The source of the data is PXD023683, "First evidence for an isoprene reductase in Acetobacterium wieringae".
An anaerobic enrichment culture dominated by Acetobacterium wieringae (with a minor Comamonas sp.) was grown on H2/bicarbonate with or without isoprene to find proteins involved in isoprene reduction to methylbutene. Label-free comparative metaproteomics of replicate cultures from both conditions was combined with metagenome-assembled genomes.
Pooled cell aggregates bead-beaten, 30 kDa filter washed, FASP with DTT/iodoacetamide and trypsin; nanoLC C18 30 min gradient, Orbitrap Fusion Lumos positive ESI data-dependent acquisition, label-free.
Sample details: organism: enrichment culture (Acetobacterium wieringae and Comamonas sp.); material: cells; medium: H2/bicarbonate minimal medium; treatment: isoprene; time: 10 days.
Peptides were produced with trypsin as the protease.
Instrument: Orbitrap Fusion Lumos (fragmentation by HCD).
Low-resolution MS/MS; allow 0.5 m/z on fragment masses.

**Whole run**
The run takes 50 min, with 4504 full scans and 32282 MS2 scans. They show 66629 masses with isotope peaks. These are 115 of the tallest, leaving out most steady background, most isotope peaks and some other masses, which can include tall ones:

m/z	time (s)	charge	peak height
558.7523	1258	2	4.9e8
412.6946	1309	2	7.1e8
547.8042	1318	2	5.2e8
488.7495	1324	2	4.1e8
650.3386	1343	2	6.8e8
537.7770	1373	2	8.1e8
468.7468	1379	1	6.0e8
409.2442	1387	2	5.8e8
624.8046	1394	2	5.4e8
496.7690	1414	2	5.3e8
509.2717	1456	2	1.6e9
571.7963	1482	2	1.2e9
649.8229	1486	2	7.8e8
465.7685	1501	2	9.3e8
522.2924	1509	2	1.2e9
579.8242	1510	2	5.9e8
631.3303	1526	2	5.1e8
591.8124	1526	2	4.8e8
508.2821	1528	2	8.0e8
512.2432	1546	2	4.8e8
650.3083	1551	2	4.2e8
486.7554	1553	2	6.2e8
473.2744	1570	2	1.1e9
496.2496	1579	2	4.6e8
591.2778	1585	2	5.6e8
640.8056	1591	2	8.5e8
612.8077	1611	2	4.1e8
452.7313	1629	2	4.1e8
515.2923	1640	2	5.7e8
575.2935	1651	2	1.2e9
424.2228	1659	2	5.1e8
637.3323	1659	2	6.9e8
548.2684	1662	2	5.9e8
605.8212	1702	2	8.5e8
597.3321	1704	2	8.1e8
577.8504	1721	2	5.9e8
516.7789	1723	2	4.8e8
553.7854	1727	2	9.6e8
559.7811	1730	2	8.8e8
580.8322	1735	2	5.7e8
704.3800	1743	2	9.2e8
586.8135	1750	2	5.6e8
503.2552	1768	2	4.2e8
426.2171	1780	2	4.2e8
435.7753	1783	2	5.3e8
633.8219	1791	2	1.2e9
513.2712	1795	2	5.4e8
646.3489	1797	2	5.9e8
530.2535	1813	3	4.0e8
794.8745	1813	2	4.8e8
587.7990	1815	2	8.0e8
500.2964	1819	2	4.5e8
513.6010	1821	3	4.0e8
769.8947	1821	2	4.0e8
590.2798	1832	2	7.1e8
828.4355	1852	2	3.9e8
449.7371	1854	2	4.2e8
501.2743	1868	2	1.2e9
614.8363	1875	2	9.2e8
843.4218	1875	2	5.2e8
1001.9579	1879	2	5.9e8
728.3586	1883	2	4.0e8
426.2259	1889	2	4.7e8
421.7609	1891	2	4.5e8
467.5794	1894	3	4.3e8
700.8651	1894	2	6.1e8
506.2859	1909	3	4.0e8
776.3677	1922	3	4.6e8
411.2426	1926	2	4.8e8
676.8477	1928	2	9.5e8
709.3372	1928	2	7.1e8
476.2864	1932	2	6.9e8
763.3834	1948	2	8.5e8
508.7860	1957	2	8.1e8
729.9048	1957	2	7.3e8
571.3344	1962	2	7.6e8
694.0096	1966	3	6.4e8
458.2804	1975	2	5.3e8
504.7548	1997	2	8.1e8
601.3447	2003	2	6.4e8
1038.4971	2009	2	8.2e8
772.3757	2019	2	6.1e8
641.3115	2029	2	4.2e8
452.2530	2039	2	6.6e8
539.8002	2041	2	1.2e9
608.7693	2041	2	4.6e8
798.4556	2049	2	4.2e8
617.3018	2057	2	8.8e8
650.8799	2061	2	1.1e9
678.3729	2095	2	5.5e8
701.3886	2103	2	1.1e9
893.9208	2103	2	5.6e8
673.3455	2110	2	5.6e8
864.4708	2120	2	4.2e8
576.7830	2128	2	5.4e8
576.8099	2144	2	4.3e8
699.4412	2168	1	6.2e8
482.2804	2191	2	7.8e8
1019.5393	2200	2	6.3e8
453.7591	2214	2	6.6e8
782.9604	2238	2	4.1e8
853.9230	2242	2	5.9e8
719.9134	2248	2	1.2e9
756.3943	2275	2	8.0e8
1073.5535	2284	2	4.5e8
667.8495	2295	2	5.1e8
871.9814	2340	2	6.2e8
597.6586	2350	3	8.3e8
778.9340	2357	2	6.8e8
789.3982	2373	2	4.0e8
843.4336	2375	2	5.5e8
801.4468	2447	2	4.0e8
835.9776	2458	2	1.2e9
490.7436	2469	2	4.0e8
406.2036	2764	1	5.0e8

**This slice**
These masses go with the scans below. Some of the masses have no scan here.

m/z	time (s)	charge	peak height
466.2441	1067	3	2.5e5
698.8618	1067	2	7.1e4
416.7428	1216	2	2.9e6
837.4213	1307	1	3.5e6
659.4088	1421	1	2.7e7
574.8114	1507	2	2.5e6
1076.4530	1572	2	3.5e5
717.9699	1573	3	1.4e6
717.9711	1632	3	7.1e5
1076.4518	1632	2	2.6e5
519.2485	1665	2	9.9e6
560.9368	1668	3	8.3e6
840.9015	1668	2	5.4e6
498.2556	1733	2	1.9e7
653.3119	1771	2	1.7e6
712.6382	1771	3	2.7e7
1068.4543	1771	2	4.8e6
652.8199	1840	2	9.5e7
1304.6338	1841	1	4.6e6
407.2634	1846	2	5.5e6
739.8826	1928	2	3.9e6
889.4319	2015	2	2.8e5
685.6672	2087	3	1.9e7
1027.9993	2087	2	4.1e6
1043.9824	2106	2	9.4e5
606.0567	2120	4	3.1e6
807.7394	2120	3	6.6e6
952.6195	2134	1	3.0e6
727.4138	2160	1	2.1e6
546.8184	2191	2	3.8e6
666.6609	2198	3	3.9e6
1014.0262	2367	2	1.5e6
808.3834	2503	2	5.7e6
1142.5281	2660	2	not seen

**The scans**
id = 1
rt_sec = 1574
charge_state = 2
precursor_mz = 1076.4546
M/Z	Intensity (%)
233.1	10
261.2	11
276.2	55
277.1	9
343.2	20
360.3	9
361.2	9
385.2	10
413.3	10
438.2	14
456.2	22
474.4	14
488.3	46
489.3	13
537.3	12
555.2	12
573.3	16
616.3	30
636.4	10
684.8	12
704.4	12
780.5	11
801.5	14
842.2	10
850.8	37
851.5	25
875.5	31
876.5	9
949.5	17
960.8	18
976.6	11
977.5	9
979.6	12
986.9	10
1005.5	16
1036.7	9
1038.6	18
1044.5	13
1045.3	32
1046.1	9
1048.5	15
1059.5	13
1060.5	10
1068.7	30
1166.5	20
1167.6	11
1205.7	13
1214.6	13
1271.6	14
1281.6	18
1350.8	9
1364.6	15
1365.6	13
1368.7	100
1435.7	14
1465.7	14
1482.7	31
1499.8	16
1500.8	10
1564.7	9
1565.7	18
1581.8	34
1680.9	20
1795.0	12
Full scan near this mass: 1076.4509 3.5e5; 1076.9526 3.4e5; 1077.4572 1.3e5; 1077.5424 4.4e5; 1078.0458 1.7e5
Fragment assignments: {"276.2": "y2 +TR", "488.3": "y4 +PD", "616.3": "y5 +K", "875.5": "y8 +GSD", "1038.6": "y9 +Y", "1166.5": "y10 +Q", "1281.6": "y11 +D", "233.1": "b2 +MT", "636.4": "b5-NH3", "489.3": "y4 M+1", "876.5": "y8 M+1", "1167.6": "y10 M+1"}
Call: MTYQEAM(+15.99)DQYGSDKPDTR, high, 98%

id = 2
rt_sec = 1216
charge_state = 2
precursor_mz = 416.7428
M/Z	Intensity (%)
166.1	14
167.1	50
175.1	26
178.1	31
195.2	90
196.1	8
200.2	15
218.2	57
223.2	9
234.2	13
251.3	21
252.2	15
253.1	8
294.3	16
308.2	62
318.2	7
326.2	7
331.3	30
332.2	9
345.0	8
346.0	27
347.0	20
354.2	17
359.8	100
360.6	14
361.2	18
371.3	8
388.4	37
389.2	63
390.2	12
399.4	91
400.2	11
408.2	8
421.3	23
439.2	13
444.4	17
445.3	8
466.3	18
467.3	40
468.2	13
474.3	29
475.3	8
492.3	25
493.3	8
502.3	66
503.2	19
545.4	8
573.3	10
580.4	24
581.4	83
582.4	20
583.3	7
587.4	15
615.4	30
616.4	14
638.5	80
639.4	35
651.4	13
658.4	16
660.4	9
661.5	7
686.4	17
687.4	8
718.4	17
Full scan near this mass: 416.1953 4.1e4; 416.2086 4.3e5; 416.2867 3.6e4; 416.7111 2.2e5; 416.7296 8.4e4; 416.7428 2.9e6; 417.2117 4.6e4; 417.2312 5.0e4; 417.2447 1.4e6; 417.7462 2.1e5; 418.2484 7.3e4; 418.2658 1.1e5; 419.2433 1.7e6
Fragment assignments: {"218.2": "y2 +AK", "331.3": "y3 +L", "444.4": "y4 +I", "581.4": "y5 +H", "638.5": "y6 +G", "388.4": "y7++ +H", "195.2": "b2 +GH", "252.2": "b3 +G", "389.2": "b4 +H", "502.3": "b5 +I", "615.4": "b6 +L", "308.2": "b6++", "686.4": "b7 +A", "200.2": "y2-H2O", "234.2": "b3-H2O", "371.3": "b4-H2O", "167.1": "a2", "361.2": "a4", "474.3": "a5", "587.4": "a6", "390.2": "b4 M+1", "503.2": "b5 M+1", "582.4": "y5 M+1", "616.4": "b6 M+1", "639.4": "y6 M+1", "687.4": "b7 M+1"}
Call: GHGHILAK, medium, 75%; GHGHIIAK, very low, 20%
The sequence fits with Ile and with Leu.

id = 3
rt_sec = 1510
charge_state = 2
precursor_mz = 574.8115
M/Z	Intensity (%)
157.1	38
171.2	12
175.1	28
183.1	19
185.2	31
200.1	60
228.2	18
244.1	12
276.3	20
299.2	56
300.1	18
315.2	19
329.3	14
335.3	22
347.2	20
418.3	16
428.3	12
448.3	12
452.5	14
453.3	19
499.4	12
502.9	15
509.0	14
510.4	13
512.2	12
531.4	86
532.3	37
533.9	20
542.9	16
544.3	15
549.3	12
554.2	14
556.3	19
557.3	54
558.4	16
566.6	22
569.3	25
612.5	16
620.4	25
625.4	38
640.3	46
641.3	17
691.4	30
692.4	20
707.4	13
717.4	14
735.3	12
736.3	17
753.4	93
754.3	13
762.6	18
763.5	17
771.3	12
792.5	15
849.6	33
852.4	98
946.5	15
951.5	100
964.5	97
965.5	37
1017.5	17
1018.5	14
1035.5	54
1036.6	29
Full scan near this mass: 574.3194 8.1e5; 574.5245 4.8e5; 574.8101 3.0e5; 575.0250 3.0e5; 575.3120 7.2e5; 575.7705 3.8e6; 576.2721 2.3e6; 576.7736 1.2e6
Fragment assignments: {"335.3": "y3 +STK", "448.3": "y4 +I", "549.3": "y5 +T", "620.4": "y6 +A", "691.4": "y7 +A", "792.5": "y8 +T", "849.6": "y9 +G", "964.5": "y10 +D", "1035.5": "y11 +A", "185.2": "b2 +IA", "531.4": "y5-H2O", "946.5": "y10-H2O", "157.1": "a2", "329.3": "a4", "532.3": "y5-H2O M+1", "965.5": "y10 M+1", "1036.6": "y11 M+1"}
Call: IADGTAATISTK, high, 99%

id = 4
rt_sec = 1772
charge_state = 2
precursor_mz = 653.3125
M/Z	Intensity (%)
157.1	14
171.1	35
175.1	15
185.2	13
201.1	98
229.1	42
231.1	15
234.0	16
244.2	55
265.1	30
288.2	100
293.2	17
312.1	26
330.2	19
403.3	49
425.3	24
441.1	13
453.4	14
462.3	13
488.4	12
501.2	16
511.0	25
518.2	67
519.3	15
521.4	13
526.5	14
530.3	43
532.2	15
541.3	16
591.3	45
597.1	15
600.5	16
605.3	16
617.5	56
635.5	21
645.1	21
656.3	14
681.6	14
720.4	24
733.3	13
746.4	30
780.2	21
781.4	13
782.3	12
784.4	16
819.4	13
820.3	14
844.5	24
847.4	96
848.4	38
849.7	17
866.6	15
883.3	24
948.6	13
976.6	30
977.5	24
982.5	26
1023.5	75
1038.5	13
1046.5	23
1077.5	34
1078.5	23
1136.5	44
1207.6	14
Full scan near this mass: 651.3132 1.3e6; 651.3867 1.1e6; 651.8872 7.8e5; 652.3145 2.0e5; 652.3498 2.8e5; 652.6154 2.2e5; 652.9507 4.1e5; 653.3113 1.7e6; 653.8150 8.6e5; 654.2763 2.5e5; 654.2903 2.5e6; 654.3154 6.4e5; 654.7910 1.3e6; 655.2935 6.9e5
Fragment assignments: {"175.1": "y1 +R", "288.2": "y2 +L", "403.3": "y3 +D", "518.2": "y4 +N(+0.98)", "617.5": "y5 +V", "746.4": "y6 +E", "847.4": "y7 +T", "976.6": "y8 +E", "1077.5": "y9 +T", "229.1": "b2 +DL", "330.2": "b3 +T", "157.1": "y1-H2O", "501.2": "y4-NH3", "312.1": "b3-H2O", "201.1": "a2", "519.3": "y4 M+1", "848.4": "y7 M+1", "1078.5": "y9 M+1"}
Call: DLTETEVN(+0.98)DLR, high, 99%

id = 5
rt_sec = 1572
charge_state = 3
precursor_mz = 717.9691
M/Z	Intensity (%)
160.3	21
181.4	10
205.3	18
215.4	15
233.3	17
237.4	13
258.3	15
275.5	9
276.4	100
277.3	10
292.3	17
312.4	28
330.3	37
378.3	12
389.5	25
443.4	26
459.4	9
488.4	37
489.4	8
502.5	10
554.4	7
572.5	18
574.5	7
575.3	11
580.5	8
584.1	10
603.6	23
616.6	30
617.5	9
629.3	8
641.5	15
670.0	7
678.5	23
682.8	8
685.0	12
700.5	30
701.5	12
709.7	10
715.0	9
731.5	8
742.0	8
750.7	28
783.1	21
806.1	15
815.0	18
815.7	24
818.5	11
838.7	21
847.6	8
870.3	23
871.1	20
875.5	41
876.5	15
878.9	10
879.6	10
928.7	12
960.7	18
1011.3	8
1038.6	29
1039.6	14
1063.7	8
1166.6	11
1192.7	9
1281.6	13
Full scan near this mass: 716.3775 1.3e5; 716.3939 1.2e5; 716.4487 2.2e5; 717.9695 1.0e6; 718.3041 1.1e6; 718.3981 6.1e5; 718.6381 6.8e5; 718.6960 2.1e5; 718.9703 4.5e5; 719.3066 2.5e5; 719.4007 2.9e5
The same neutral mass as scan 1, in a different charge state and at about the same time. Recurring here: that scan's b2, y2, y4, y5, y8, y9, y10 and y11.
Fragment assignments: {"276.4": "y2 +TR", "488.4": "y4 +PD", "616.6": "y5 +K", "731.5": "y6 +D", "818.5": "y7 +S", "875.5": "y8 +G", "1038.6": "y9 +Y", "1166.6": "y10 +Q", "584.1": "y10++", "1281.6": "y11 +D", "641.5": "y11++", "715.0": "y12++ +M(+15.99)", "750.7": "y13++ +A", "815.0": "y14++ +E", "960.7": "y16++ +YQ", "1011.3": "y17++ +T", "233.3": "b2 +MT", "258.3": "y2-H2O", "378.3": "b3-H2O", "205.3": "a2", "489.4": "y4 M+1", "617.5": "y5 M+1", "876.5": "y8 M+1", "1039.6": "y9 M+1"}
Call: MTYQEAM(+15.99)DQYGSDKPDTR, high, 99%

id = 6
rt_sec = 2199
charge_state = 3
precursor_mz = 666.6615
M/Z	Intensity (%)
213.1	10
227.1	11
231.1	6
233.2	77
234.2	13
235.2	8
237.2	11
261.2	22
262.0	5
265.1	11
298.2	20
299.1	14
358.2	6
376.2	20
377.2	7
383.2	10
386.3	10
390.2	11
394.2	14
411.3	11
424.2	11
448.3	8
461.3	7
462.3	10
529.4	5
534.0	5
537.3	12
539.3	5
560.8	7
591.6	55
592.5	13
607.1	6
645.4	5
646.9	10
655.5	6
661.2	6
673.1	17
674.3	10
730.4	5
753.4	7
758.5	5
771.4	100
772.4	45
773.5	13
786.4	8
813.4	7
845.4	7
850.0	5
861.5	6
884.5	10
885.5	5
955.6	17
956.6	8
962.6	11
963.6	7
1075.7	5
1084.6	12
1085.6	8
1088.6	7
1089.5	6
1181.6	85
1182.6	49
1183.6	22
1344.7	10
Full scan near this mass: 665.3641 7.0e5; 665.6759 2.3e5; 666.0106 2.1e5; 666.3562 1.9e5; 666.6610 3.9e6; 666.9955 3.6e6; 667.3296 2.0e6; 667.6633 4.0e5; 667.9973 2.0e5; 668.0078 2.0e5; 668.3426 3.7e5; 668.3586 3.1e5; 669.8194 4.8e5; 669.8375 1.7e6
Fragment assignments: {"424.2": "y4", "537.3": "y5 +L", "674.3": "y6 +H", "771.4": "y7 +P", "386.3": "y7++", "884.5": "y8 +I", "955.6": "y9 +A", "1084.6": "y10 +E", "1181.6": "y11 +P", "591.6": "y11++", "1344.7": "y12 +Y", "673.1": "y12++", "261.2": "b2 +FI", "390.2": "b3 +E", "753.4": "y7-H2O", "233.2": "a2", "772.4": "y7 M+1", "885.5": "y8 M+1", "956.6": "y9 M+1", "1085.6": "y10 M+1", "1182.6": "y11 M+1"}
Call: FIETYYPEAIPHLSSCK, high, 99%

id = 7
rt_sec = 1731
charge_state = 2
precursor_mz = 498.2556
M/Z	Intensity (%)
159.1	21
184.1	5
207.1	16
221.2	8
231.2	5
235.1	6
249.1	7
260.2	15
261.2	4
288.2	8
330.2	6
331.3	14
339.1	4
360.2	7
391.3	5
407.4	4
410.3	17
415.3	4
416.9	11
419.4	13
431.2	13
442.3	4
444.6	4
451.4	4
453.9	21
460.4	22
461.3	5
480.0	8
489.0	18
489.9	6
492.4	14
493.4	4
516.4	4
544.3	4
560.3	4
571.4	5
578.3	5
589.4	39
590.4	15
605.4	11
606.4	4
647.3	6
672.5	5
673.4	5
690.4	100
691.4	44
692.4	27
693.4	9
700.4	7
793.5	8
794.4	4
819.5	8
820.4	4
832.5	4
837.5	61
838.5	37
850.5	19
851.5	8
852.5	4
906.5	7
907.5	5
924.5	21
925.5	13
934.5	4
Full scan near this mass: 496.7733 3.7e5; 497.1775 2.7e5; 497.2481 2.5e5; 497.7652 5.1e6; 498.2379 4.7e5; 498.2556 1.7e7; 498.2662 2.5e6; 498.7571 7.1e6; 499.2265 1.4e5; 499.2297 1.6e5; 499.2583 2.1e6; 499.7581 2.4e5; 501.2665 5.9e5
Fragment assignments: {"260.2": "y2 +LK", "331.3": "y3 +A", "460.4": "y4 +E", "589.4": "y5 +E", "690.4": "y6 +T", "837.5": "y7 +F", "419.4": "y7++", "924.5": "y8 +S", "159.1": "b2 +AS", "442.3": "y4-H2O", "571.4": "y5-H2O", "672.5": "y6-H2O", "819.5": "y7-H2O", "410.3": "y7-H2O++", "906.5": "y8-H2O", "453.9": "y8-H2O++", "288.2": "b3-H2O", "647.3": "b6-H2O", "461.3": "y4 M+1", "590.4": "y5 M+1", "691.4": "y6 M+1", "838.5": "y7 M+1", "925.5": "y8 M+1"}
Call: ASFTEEALK, high, 99%

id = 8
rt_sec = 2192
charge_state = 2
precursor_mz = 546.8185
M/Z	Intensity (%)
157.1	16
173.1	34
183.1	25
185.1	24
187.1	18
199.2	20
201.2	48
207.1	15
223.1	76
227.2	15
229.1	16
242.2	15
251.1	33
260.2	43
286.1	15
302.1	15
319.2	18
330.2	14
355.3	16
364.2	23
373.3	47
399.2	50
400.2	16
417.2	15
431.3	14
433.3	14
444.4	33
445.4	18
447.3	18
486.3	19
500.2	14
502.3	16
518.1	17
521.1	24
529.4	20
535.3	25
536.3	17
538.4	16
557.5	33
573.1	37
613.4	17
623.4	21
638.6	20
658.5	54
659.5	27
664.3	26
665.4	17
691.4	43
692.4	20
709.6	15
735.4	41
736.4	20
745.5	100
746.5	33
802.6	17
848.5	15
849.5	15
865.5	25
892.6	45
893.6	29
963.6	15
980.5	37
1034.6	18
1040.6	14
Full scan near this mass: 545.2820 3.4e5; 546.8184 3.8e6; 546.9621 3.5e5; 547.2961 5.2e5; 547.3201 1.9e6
Fragment assignments: {"260.2": "y2 +LK", "373.3": "y3 +I", "444.4": "y4 +A", "557.5": "y5 +I", "658.5": "y6 +T", "745.5": "y7 +S", "892.6": "y8 +F", "963.6": "y9 +A", "201.2": "b2 +EA", "242.2": "y2-H2O", "355.3": "y3-H2O", "183.1": "b2-H2O", "330.2": "b3-H2O", "417.2": "b4-H2O", "173.1": "a2", "659.5": "y6 M+1", "746.5": "y7 M+1", "893.6": "y8 M+1"}
Call: EAFSTIAILK, high, 99%

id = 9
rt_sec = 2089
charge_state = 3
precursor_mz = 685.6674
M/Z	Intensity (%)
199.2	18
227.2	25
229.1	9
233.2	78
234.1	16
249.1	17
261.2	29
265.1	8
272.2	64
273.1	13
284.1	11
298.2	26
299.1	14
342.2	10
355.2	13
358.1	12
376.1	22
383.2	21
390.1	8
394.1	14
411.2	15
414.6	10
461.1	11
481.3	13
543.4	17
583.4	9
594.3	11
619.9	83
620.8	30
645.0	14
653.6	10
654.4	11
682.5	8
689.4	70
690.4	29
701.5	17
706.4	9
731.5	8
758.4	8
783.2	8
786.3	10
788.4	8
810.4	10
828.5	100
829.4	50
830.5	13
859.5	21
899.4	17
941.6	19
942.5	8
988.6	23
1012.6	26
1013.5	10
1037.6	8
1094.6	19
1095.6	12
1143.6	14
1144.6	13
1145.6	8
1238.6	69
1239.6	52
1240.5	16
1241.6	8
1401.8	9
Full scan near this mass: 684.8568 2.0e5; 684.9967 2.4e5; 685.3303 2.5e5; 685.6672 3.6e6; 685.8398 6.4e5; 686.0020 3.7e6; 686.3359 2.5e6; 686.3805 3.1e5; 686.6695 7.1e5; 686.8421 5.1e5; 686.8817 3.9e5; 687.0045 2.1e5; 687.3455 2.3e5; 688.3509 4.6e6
Against scan 6, the neutral mass is about 57.02 Da heavier. Recurring here: that scan's b2 and b3. Moved by the same mass: scan 6's y4 to 481.3, y5 to 594.3, y7 to 828.5, y8 to 941.6, y9 to 1012.6.
Fragment assignments: {"394.1": "y3 +SC(+57.02)K", "481.3": "y4 +S", "594.3": "y5 +L", "828.5": "y7 +PH", "941.6": "y8 +I", "1012.6": "y9 +A", "1238.6": "y11 +PE", "619.9": "y11++", "1401.8": "y12 +Y", "701.5": "y12++", "783.2": "y13++ +Y", "261.2": "b2 +FI", "390.1": "b3 +E", "654.4": "b5 +TY", "788.4": "b13++", "810.4": "y7-H2O", "233.2": "a2", "731.5": "y6 or b12++", "829.4": "y7 M+1", "942.5": "y8 M+1", "1013.5": "y9 M+1", "1239.6": "y11 M+1"}
Call: FIETYYPEAIPHLSSC(+57.02)K, high, 99%

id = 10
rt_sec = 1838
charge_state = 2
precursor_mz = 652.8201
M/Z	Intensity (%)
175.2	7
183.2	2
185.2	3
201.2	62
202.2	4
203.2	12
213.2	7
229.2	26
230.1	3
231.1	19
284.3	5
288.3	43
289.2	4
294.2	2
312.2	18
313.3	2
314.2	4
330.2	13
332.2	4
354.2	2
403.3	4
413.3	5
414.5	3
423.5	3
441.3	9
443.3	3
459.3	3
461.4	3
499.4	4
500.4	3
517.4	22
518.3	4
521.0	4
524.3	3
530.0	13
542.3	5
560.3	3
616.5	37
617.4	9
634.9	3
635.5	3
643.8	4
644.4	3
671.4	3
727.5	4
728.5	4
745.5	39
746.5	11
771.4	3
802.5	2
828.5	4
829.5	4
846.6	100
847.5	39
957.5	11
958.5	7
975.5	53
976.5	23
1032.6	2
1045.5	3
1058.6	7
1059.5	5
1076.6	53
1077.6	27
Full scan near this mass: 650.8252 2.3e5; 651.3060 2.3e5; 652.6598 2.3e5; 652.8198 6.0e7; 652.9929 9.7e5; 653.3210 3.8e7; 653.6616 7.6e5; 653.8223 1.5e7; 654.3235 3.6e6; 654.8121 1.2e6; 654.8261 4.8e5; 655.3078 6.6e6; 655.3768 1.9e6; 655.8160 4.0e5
Against scan 4, the neutral mass is about 0.98 Da lighter. Shared peaks include that scan's b2, b3, y1, y2 and y3.
Fragment assignments: {"175.2": "y1 +R", "288.3": "y2 +L", "403.3": "y3 +D", "517.4": "y4 +N", "616.5": "y5 +V", "745.5": "y6 +E", "846.6": "y7 +T", "975.5": "y8 +E", "1076.6": "y9 +T", "229.2": "b2 +DL", "330.2": "b3 +T", "459.3": "b4 +E", "560.3": "b5 +T", "727.5": "y6-H2O", "828.5": "y7-H2O", "829.5": "y7-NH3", "957.5": "y8-H2O", "1058.6": "y9-H2O", "530.0": "y9-H2O++", "312.2": "b3-H2O", "441.3": "b4-H2O", "542.3": "b5-H2O", "671.4": "b6-H2O", "201.2": "a2", "518.3": "y4 M+1", "617.4": "y5 M+1", "746.5": "y6 M+1", "847.5": "y7 M+1", "976.5": "y8 M+1", "1077.6": "y9 M+1"}
Call: DLTETEVNDLR, high, 99%

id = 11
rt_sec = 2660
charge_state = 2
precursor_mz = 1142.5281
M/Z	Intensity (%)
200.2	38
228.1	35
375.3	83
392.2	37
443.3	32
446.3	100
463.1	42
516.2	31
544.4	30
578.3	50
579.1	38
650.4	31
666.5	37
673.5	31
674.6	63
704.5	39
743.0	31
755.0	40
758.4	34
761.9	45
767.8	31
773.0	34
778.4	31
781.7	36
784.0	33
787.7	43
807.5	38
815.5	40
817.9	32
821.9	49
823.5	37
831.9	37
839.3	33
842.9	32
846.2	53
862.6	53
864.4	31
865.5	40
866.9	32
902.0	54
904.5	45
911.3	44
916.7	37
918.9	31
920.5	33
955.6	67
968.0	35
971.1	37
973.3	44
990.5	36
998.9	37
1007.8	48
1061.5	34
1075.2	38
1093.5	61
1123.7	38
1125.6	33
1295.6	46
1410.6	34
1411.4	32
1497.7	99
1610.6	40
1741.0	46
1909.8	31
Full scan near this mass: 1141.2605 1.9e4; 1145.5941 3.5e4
Fragment assignments: {"392.2": "y4", "463.1": "y5 +A", "578.3": "y6 +D", "1093.5": "y11", "1295.6": "y13 +AM", "1410.6": "y14 +D", "1497.7": "y15 +S", "1610.6": "y16 +L", "1909.8": "y19 +AVE", "955.6": "y19++", "228.1": "b2 +NL", "375.3": "b3 +F", "446.3": "b4 +A", "200.2": "a2"}
Call: NLFAVELSDAMSDAEIDAACAK, high, 99%

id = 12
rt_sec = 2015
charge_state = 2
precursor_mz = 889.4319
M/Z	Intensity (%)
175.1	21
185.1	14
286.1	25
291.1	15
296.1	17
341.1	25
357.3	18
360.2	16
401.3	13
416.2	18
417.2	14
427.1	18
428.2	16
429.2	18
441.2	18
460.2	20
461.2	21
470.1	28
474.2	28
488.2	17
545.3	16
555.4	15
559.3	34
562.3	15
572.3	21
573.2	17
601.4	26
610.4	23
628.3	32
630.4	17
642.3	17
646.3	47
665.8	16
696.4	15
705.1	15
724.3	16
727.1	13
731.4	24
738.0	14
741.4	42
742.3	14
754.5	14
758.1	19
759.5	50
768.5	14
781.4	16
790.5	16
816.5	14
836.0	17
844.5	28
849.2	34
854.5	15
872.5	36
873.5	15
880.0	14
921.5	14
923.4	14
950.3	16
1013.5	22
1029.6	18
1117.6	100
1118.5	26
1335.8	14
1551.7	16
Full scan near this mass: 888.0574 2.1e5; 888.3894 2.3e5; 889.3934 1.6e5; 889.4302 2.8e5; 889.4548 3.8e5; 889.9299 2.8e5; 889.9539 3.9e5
Fragment assignments: {"175.1": "y1 +R", "416.2": "y3 +LQ", "759.5": "y6 +NND", "816.5": "y7 +G", "1117.6": "y10 +PFG", "559.3": "y10++", "1335.8": "y12 +SM", "1551.7": "y14 +SE", "628.3": "y5-NH3", "296.1": "b3-H2O", "286.1": "a3 or y2-NH3", "1118.5": "y10 M+1"}
Call: IISESMPFGGNNDLQR, high, 99%

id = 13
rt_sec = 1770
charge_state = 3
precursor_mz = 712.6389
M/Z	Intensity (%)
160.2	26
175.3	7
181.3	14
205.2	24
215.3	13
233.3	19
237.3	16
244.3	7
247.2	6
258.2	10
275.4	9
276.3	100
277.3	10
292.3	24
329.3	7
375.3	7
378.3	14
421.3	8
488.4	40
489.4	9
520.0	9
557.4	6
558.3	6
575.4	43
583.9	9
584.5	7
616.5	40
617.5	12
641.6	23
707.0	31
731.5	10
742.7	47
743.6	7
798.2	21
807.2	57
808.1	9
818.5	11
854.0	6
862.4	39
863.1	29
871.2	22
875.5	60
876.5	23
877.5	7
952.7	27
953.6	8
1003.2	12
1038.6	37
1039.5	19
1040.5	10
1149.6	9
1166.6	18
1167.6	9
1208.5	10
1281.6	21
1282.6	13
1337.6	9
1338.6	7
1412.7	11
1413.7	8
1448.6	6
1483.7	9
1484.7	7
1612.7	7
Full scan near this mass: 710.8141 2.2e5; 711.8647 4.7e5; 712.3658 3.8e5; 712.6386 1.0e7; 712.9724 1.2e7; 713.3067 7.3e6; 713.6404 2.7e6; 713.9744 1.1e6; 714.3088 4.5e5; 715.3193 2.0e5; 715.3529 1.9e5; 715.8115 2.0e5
Against scan 5, this peptide measures about 15.99 Da lighter. Recurring here: that scan's y6, y7, y8, y9, y10, y10++, y11 and y11++. Moved by the same mass, divided by the ion's charge: that scan's y13++ to 742.7, y14++ to 807.2, y16++ to 952.7, y17++ to 1003.2.
Fragment assignments: {"175.3": "y1 +R", "276.3": "y2 +T", "488.4": "y4 +PD", "616.5": "y5 +K", "731.5": "y6 +D", "818.5": "y7 +S", "875.5": "y8 +G", "1038.6": "y9 +Y", "520.0": "y9++", "1166.6": "y10 +Q", "583.9": "y10++", "1281.6": "y11 +D", "641.6": "y11++", "1412.7": "y12 +M", "1483.7": "y13 +A", "742.7": "y13++", "1612.7": "y14 +E", "807.2": "y14++", "871.2": "y15++ +Q", "952.7": "y16++ +Y", "1003.2": "y17++ +T", "233.3": "b2 +MT", "258.2": "y2-H2O", "1149.6": "y10-NH3", "798.2": "y14-H2O++", "215.3": "b2-H2O", "378.3": "b3-H2O", "205.2": "a2", "489.4": "y4 M+1", "617.5": "y5 M+1", "876.5": "y8 M+1", "1039.5": "y9 M+1", "1167.6": "y10 M+1", "1282.6": "y11 M+1", "1413.7": "y12 M+1", "1484.7": "y13 M+1"}
Call: MTYQEAMDQYGSDKPDTR, high, 99%

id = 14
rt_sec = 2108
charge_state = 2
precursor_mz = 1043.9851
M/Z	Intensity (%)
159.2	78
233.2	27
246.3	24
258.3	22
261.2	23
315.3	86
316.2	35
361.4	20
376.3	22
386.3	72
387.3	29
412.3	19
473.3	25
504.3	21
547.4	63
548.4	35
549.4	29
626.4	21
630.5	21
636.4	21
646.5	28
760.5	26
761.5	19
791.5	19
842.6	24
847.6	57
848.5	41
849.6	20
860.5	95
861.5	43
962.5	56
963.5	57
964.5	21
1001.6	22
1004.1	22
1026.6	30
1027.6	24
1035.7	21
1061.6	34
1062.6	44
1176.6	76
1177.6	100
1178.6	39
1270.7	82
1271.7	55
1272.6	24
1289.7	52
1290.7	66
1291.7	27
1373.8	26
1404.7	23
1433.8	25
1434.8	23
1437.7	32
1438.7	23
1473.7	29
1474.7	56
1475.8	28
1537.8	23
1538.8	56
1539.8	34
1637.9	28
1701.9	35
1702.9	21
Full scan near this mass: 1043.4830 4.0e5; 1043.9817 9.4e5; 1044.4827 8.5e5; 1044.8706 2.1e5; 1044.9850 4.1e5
Fragment assignments: {"246.3": "y2 +VK", "361.4": "y3 +D", "547.4": "y5 +GE", "646.5": "y6 +V", "760.5": "y7 +N", "847.6": "y8 +S", "962.5": "y9 +D", "1061.6": "y10 +V", "1176.6": "y11 +D", "1289.7": "y12 +I", "1537.8": "y14 +TM(+15.99)", "315.3": "b3 +GAW", "386.3": "b4 +A", "549.4": "b5 +Y", "473.3": "y4-NH3", "159.2": "Imm-W"}
Call: GAWAYTM(+15.99)IDVDSNVGEDVK picked at isotope +1, medium, 75%; GAWAYTM(+15.99)IDVDSN(+0.98)VGEDVK, very low, 15%
A deamidated peptide is hard to tell from a heavier isotope of the unmodified one.

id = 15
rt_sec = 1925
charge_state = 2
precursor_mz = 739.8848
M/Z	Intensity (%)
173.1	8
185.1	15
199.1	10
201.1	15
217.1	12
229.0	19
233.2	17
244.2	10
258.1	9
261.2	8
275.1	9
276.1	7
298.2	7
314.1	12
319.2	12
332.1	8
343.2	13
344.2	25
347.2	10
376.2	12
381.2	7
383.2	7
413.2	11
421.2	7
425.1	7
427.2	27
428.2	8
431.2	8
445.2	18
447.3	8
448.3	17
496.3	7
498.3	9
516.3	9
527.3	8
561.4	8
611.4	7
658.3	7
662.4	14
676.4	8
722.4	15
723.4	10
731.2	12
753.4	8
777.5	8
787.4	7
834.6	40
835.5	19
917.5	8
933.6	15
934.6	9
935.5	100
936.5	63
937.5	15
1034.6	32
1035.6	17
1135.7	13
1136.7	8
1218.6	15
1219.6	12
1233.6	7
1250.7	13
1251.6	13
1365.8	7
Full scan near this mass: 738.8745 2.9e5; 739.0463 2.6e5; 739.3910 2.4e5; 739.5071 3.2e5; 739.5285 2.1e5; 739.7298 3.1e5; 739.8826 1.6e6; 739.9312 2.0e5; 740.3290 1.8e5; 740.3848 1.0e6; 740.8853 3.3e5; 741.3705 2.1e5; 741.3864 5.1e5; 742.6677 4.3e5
Fragment assignments: {"347.2": "y3 +SIK", "448.3": "y4 +T", "561.4": "y5 +L", "662.4": "y6 +T", "777.5": "y7 +D", "834.6": "y8 +G", "935.5": "y9 +T", "1034.6": "y10 +V", "1135.7": "y11 +T", "1250.7": "y12 +D", "1365.8": "y13 +N(+0.98)", "229.0": "b2 +LN(+0.98)", "344.2": "b3 +D", "445.2": "b4 +T", "431.2": "y4-NH3", "917.5": "y9-H2O", "1233.6": "y12-NH3", "427.2": "b4-H2O", "527.3": "b5-NH3", "201.1": "a2", "516.3": "a5", "731.2": "precursor-H2O++", "835.5": "y8 M+1", "936.5": "y9 M+1", "1035.6": "y10 M+1", "1136.7": "y11 M+1", "1251.6": "y12 M+1"}
Call: LN(+0.98)DTVTGDTLTSIK, high, 98%

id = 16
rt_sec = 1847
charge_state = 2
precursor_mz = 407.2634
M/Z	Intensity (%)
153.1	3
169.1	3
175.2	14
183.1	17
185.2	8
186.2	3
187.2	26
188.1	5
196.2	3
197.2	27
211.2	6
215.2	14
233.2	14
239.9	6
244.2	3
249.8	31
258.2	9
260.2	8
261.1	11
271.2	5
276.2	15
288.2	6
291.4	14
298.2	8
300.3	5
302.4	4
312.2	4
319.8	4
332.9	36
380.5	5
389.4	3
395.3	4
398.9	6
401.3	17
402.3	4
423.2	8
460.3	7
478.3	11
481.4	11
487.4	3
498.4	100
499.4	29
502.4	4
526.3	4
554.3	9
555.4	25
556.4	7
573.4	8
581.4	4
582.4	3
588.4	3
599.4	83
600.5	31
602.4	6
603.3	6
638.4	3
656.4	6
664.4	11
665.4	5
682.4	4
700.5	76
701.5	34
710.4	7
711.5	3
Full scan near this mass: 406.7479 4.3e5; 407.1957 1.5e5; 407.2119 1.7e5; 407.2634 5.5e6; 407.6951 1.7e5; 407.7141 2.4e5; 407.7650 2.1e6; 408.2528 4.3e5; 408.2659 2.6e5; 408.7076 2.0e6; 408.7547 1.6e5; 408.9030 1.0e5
Fragment assignments: {"175.2": "y1 +R", "401.3": "y3 +LI", "498.4": "y4 +P", "249.8": "y4++", "599.4": "y5 +T", "700.5": "y6 +T", "215.2": "b2 +LT", "526.3": "b5 +TPL", "271.2": "y2-NH3", "481.4": "y4-NH3", "581.4": "y5-H2O", "291.4": "y5-H2O++", "682.4": "y6-H2O", "197.2": "b2-H2O", "298.2": "b3-H2O", "395.3": "b4-H2O", "187.2": "a2", "402.3": "y3 M+1", "499.4": "y4 M+1", "600.5": "y5 M+1", "701.5": "y6 M+1"}
Call: LTTPLIR, medium, 80%; ITTPLIR, very low, 20%
The sequence fits with Ile and with Leu.

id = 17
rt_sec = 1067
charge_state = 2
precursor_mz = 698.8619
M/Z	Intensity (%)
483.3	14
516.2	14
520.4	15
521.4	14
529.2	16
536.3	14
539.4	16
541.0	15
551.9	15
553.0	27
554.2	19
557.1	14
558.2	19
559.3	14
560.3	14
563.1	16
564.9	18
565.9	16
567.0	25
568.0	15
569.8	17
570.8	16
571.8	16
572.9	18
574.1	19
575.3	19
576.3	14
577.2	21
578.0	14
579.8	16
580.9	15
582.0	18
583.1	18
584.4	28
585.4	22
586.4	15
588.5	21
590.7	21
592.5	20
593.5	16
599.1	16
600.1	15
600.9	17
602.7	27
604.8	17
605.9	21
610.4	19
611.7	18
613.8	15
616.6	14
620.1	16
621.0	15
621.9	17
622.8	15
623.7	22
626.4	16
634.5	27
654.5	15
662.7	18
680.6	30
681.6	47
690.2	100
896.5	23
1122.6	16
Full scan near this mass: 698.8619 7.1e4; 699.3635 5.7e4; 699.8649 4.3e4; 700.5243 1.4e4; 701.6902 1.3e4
Fragment assignments: {"516.2": "y4", "896.5": "y7 +HNE", "1122.6": "b9", "690.2": "precursor-H2O++"}
Call: ENKEHNEQIKK, fairly high, 95%

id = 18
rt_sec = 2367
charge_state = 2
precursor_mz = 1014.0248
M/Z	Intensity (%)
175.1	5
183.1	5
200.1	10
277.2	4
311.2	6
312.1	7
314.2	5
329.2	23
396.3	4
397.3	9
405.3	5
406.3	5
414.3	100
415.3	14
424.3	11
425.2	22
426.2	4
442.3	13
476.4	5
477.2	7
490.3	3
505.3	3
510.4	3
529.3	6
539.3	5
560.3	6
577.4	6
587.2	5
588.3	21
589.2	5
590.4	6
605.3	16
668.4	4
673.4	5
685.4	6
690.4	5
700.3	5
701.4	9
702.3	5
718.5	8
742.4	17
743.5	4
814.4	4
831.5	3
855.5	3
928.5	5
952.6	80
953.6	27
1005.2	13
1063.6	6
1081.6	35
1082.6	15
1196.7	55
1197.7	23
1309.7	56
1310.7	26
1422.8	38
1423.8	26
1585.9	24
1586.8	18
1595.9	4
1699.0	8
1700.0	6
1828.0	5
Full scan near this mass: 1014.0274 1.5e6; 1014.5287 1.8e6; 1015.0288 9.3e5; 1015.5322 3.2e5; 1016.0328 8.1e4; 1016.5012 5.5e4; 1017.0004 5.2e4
Fragment assignments: {"175.1": "y1 +R", "414.3": "y4 +PAA", "529.3": "y5 +D", "685.4": "y7 +GV", "742.4": "y8 +G", "855.5": "y9 +I", "952.6": "y10 +P", "1081.6": "y11 +E", "1196.7": "y12 +D", "1309.7": "y13 +L", "1422.8": "y14 +L", "1585.9": "y15 +Y", "1699.0": "y16 +L", "1828.0": "y17 +E", "200.1": "b2 +QA", "329.2": "b3 +E", "442.3": "b4 +L", "605.3": "b5 +Y", "718.5": "b6 +L", "831.5": "b7 +L", "396.3": "y4-H2O", "397.3": "y4-NH3", "668.4": "y7-NH3", "1063.6": "y11-H2O", "183.1": "b2-NH3", "311.2": "b3-H2O", "312.1": "b3-NH3", "424.3": "b4-H2O", "425.2": "b4-NH3", "587.2": "b5-H2O", "588.3": "b5-NH3", "700.3": "b6-H2O", "701.4": "b6-NH3", "814.4": "b7-NH3", "928.5": "b8-H2O", "1595.9": "b15-H2O", "577.4": "a5", "690.4": "a6", "1005.2": "precursor-H2O++", "415.3": "y4 M+1", "426.2": "b4-NH3 M+1", "589.2": "b5-NH3 M+1", "702.3": "b6-NH3 M+1", "743.5": "y8 M+1", "953.6": "y10 M+1", "1082.6": "y11 M+1", "1197.7": "y12 M+1", "1310.7": "y13 M+1", "1423.8": "y14 M+1", "1586.8": "y15 M+1", "1700.0": "y16 M+1"}
Call: QAELYLLDEPIGGVDPAAR, high, 99%

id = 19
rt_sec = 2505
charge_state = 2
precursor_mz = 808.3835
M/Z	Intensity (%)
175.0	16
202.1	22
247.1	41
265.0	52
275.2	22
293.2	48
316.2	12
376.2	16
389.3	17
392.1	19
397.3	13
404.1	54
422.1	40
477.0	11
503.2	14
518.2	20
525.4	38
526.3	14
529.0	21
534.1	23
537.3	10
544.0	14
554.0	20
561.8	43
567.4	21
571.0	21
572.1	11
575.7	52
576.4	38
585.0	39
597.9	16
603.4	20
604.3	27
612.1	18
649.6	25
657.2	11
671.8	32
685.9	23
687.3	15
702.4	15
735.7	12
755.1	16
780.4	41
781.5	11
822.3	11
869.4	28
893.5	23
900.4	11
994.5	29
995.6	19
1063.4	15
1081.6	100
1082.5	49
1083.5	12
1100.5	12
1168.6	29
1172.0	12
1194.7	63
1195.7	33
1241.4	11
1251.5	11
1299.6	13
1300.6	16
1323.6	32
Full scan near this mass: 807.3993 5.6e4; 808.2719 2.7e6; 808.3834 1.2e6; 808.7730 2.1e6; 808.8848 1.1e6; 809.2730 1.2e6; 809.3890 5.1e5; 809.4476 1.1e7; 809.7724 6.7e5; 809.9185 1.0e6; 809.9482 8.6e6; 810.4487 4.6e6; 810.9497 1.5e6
Fragment assignments: {"389.3": "y3 +LEK", "518.2": "y4 +E", "780.4": "y6 +MM", "893.5": "y7 +L", "994.5": "y8 +T", "1081.6": "y9 +S", "1194.7": "y10 +I", "597.9": "y10++", "1323.6": "y11 +E", "293.2": "b2 +EY", "422.1": "b3 +E", "275.2": "b2-H2O", "404.1": "b3-H2O", "604.3": "b5-H2O", "265.0": "a2", "781.5": "y6 M+1", "995.6": "y8 M+1", "1082.5": "y9 M+1", "1195.7": "y10 M+1"}
Call: EYEISTLMMELEK, high, 99%

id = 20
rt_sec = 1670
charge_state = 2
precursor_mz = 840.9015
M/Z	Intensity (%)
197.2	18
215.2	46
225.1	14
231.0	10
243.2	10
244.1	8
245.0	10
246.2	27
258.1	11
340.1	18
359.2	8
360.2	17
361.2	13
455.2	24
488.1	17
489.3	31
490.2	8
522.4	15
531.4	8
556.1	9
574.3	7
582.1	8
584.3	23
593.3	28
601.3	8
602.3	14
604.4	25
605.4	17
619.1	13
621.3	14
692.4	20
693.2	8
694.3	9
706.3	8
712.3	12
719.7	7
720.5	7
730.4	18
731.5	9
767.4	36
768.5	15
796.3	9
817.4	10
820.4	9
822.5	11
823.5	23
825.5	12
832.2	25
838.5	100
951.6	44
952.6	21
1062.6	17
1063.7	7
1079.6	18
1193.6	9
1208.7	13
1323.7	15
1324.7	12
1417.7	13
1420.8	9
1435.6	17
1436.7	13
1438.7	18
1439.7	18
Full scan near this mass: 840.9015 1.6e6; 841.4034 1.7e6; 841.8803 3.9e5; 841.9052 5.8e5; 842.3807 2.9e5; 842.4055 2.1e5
Fragment assignments: {"246.2": "y2 +VK", "361.2": "y3 +D", "489.3": "y4 +K", "604.4": "y5 +D", "767.4": "y6 +Y", "838.5": "y7 +A", "951.6": "y8 +I", "1079.6": "y9 +Q", "1208.7": "y10 +E", "1323.7": "y11 +D", "1438.7": "y12 +D", "719.7": "y12++", "243.2": "b2 +EL", "602.3": "b5 +DDE", "730.4": "b6 +Q", "1435.6": "b12", "1062.6": "y9-NH3", "340.1": "b3-H2O", "455.2": "b4-H2O", "584.3": "b5-H2O", "712.3": "b6-H2O", "825.5": "b7-H2O", "1417.7": "b12-H2O", "215.2": "a2", "574.3": "a5", "832.2": "precursor-H2O++", "490.2": "y4 M+1", "731.5": "b6 M+1", "768.5": "y6 M+1", "952.6": "y8 M+1", "1063.7": "y9-NH3 M+1", "1324.7": "y11 M+1", "1436.7": "b12 M+1", "1439.7": "y12 M+1"}
Call: ELDDEQIAYDKDVK, high, 99%

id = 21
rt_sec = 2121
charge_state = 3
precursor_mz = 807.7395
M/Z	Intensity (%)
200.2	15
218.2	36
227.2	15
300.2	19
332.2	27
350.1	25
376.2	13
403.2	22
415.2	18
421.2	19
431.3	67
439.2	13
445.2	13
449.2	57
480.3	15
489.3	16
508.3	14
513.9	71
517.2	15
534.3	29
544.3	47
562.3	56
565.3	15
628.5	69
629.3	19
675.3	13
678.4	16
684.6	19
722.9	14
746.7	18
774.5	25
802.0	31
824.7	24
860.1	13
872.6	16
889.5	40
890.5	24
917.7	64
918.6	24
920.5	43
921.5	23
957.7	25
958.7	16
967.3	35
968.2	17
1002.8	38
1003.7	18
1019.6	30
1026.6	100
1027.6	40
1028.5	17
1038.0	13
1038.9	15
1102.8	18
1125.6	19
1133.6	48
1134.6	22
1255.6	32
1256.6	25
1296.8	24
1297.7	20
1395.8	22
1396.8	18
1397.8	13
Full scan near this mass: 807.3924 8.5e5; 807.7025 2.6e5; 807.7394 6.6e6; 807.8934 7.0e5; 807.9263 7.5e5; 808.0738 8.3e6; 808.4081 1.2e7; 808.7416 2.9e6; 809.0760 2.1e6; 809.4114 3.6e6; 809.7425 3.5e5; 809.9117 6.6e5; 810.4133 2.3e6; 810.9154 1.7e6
Fragment assignments: {"218.2": "y2 +AK", "489.3": "y5 +AAE", "774.5": "y8 +ADV", "889.5": "y9 +D", "1026.6": "y10 +H", "513.9": "y10++", "1125.6": "y11 +V", "376.2": "y11+++", "872.6": "y16++", "957.7": "y18++ +GI", "684.6": "y19+++ +H", "722.9": "y20+++ +D", "746.7": "y21+++ +A", "508.3": "b5", "565.3": "b6 +G", "678.4": "b7 +I", "920.5": "b9 +EI", "1019.6": "b10 +V", "1133.6": "b11 +N", "1296.8": "b12 +Y", "1395.8": "b13 +V", "824.7": "b15++ +HD", "860.1": "b16++ +A", "917.7": "b17++ +D", "967.3": "b18++ +V", "1002.8": "b19++ +A", "1038.0": "b20++ +A", "1102.8": "b21++ +E", "200.2": "y2-H2O", "480.3": "a5", "802.0": "precursor-H2O+++", "890.5": "y9 M+1", "921.5": "b9 M+1", "1027.6": "y10 M+1", "1134.6": "b11 M+1", "1297.7": "b12 M+1", "1396.8": "b13 M+1"}
Call: ALADHGIEIVNYVHDADVAAEAK, high, 99%

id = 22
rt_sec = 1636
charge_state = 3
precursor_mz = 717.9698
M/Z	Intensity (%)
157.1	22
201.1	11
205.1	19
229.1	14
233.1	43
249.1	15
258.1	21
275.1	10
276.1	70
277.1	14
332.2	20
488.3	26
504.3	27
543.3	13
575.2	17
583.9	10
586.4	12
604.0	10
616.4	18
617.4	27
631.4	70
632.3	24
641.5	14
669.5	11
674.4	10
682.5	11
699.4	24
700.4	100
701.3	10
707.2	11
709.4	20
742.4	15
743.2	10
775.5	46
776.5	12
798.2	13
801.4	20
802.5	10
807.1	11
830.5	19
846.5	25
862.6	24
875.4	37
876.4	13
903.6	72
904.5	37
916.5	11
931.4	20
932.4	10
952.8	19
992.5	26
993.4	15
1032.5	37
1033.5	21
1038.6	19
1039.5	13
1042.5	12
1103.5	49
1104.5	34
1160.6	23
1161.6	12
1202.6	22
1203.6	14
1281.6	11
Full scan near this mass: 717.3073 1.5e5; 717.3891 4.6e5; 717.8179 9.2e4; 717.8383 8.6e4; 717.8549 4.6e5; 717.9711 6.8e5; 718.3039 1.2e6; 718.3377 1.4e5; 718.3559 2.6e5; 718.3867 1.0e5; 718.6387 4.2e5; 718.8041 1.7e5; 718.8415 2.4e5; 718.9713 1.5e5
Same precursor as scan 5. A modification may sit on another residue here, which would move the fragments between the two sites. Recurring here: that scan's y2, y4, y5, y8, y9, y10++, y11 and y11++.
Fragment assignments: {"276.1": "y2 +TR", "488.3": "y4 +PD", "616.4": "y5 +K", "875.4": "y8 +GSD", "1038.6": "y9 +Y", "583.9": "y10++ +Q", "1281.6": "y11 +D", "641.5": "y11++", "707.2": "y12++ +M", "742.4": "y13++ +A", "807.1": "y14++ +E", "952.8": "y16++ +YQ", "249.1": "b2 +M(+15.99)T", "157.1": "y1-H2O", "801.4": "y7-NH3", "802.5": "y7-NH3 M+1", "876.4": "y8 M+1", "1039.5": "y9 M+1"}
Call: M(+15.99)TYQEAMDQYGSDKPDTR, fairly high, 95%; MTYQEAM(+15.99)DQYGSDKPDTR, very low, 5%
The fragments leave the site open.

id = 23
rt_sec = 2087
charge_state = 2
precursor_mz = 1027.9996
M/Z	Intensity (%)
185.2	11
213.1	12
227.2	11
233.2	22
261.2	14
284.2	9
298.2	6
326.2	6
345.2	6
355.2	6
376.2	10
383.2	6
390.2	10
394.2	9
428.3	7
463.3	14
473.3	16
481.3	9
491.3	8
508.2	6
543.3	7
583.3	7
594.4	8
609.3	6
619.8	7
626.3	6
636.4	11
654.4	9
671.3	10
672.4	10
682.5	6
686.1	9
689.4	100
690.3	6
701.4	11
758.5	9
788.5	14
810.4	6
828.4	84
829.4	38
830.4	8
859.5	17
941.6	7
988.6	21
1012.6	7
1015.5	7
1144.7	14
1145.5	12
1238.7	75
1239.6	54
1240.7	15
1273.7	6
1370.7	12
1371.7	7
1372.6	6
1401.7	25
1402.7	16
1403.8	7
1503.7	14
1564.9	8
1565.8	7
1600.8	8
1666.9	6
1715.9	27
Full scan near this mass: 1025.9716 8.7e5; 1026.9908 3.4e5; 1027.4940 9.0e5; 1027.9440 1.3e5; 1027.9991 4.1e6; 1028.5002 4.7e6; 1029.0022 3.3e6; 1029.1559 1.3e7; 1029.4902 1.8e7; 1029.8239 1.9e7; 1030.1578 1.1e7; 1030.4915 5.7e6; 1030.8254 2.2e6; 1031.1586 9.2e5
Same neutral mass as scan 9, in a different charge state and at about the same time. The peaks in common include that scan's y5, y7, y8, y9, y11, y11++, y12 and y12++.
Fragment assignments: {"394.2": "y3 +SC(+57.02)K", "481.3": "y4 +S", "594.4": "y5 +L", "828.4": "y7 +PH", "941.6": "y8 +I", "1012.6": "y9 +A", "1238.7": "y11 +PE", "619.8": "y11++", "1401.7": "y12 +Y", "701.4": "y12++", "1564.9": "y13 +Y", "261.2": "b2 +FI", "390.2": "b3 +E", "491.3": "b4 +T", "654.4": "b5 +Y", "376.2": "y3-H2O", "810.4": "y7-H2O", "473.3": "b4-H2O", "636.4": "b5-H2O", "233.2": "a2", "626.3": "a5", "1015.5": "a8", "463.3": "a4 or y4-H2O", "829.4": "y7 M+1", "1239.6": "y11 M+1", "1402.7": "y12 M+1", "1565.8": "y13 M+1"}
Call: FIETYYPEAIPHLSSC(+57.02)K, high, 99%

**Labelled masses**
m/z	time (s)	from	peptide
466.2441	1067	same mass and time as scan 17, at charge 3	ENKEHNEQIKK
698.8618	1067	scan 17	ENKEHNEQIKK
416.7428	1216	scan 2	GHGHILAK (I or L uncertain)
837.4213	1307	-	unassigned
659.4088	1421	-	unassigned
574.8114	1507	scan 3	IADGTAATISTK
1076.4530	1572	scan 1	MTYQEAM(+15.99)DQYGSDKPDTR
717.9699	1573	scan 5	MTYQEAM(+15.99)DQYGSDKPDTR
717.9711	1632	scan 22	M(+15.99)TYQEAMDQYGSDKPDTR (site uncertain)
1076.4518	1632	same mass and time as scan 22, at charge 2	M(+15.99)TYQEAMDQYGSDKPDTR (site uncertain)
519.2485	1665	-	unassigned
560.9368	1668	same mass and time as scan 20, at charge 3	ELDDEQIAYDKDVK
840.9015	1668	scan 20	ELDDEQIAYDKDVK
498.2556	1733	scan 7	ASFTEEALK
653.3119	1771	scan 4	DLTETEVN(+0.98)DLR
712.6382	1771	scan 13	MTYQEAMDQYGSDKPDTR
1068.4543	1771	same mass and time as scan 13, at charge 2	MTYQEAMDQYGSDKPDTR
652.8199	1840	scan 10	DLTETEVNDLR
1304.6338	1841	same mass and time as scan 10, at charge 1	DLTETEVNDLR
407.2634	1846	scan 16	LTTPLIR (I or L uncertain)
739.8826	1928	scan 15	LN(+0.98)DTVTGDTLTSIK
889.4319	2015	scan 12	IISESMPFGGNNDLQR
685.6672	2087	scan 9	FIETYYPEAIPHLSSC(+57.02)K
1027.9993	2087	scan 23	FIETYYPEAIPHLSSC(+57.02)K
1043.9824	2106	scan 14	GAWAYTM(+15.99)IDVDSNVGEDVK picked at isotope +1 (uncertain)
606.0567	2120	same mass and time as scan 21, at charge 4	ALADHGIEIVNYVHDADVAAEAK
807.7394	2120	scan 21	ALADHGIEIVNYVHDADVAAEAK
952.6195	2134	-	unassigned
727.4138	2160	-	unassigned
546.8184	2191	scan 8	EAFSTIAILK
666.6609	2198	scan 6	FIETYYPEAIPHLSSCK
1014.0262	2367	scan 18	QAELYLLDEPIGGVDPAAR
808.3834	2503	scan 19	EYEISTLMMELEK
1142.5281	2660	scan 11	NLFAVELSDAMSDAEIDAACAK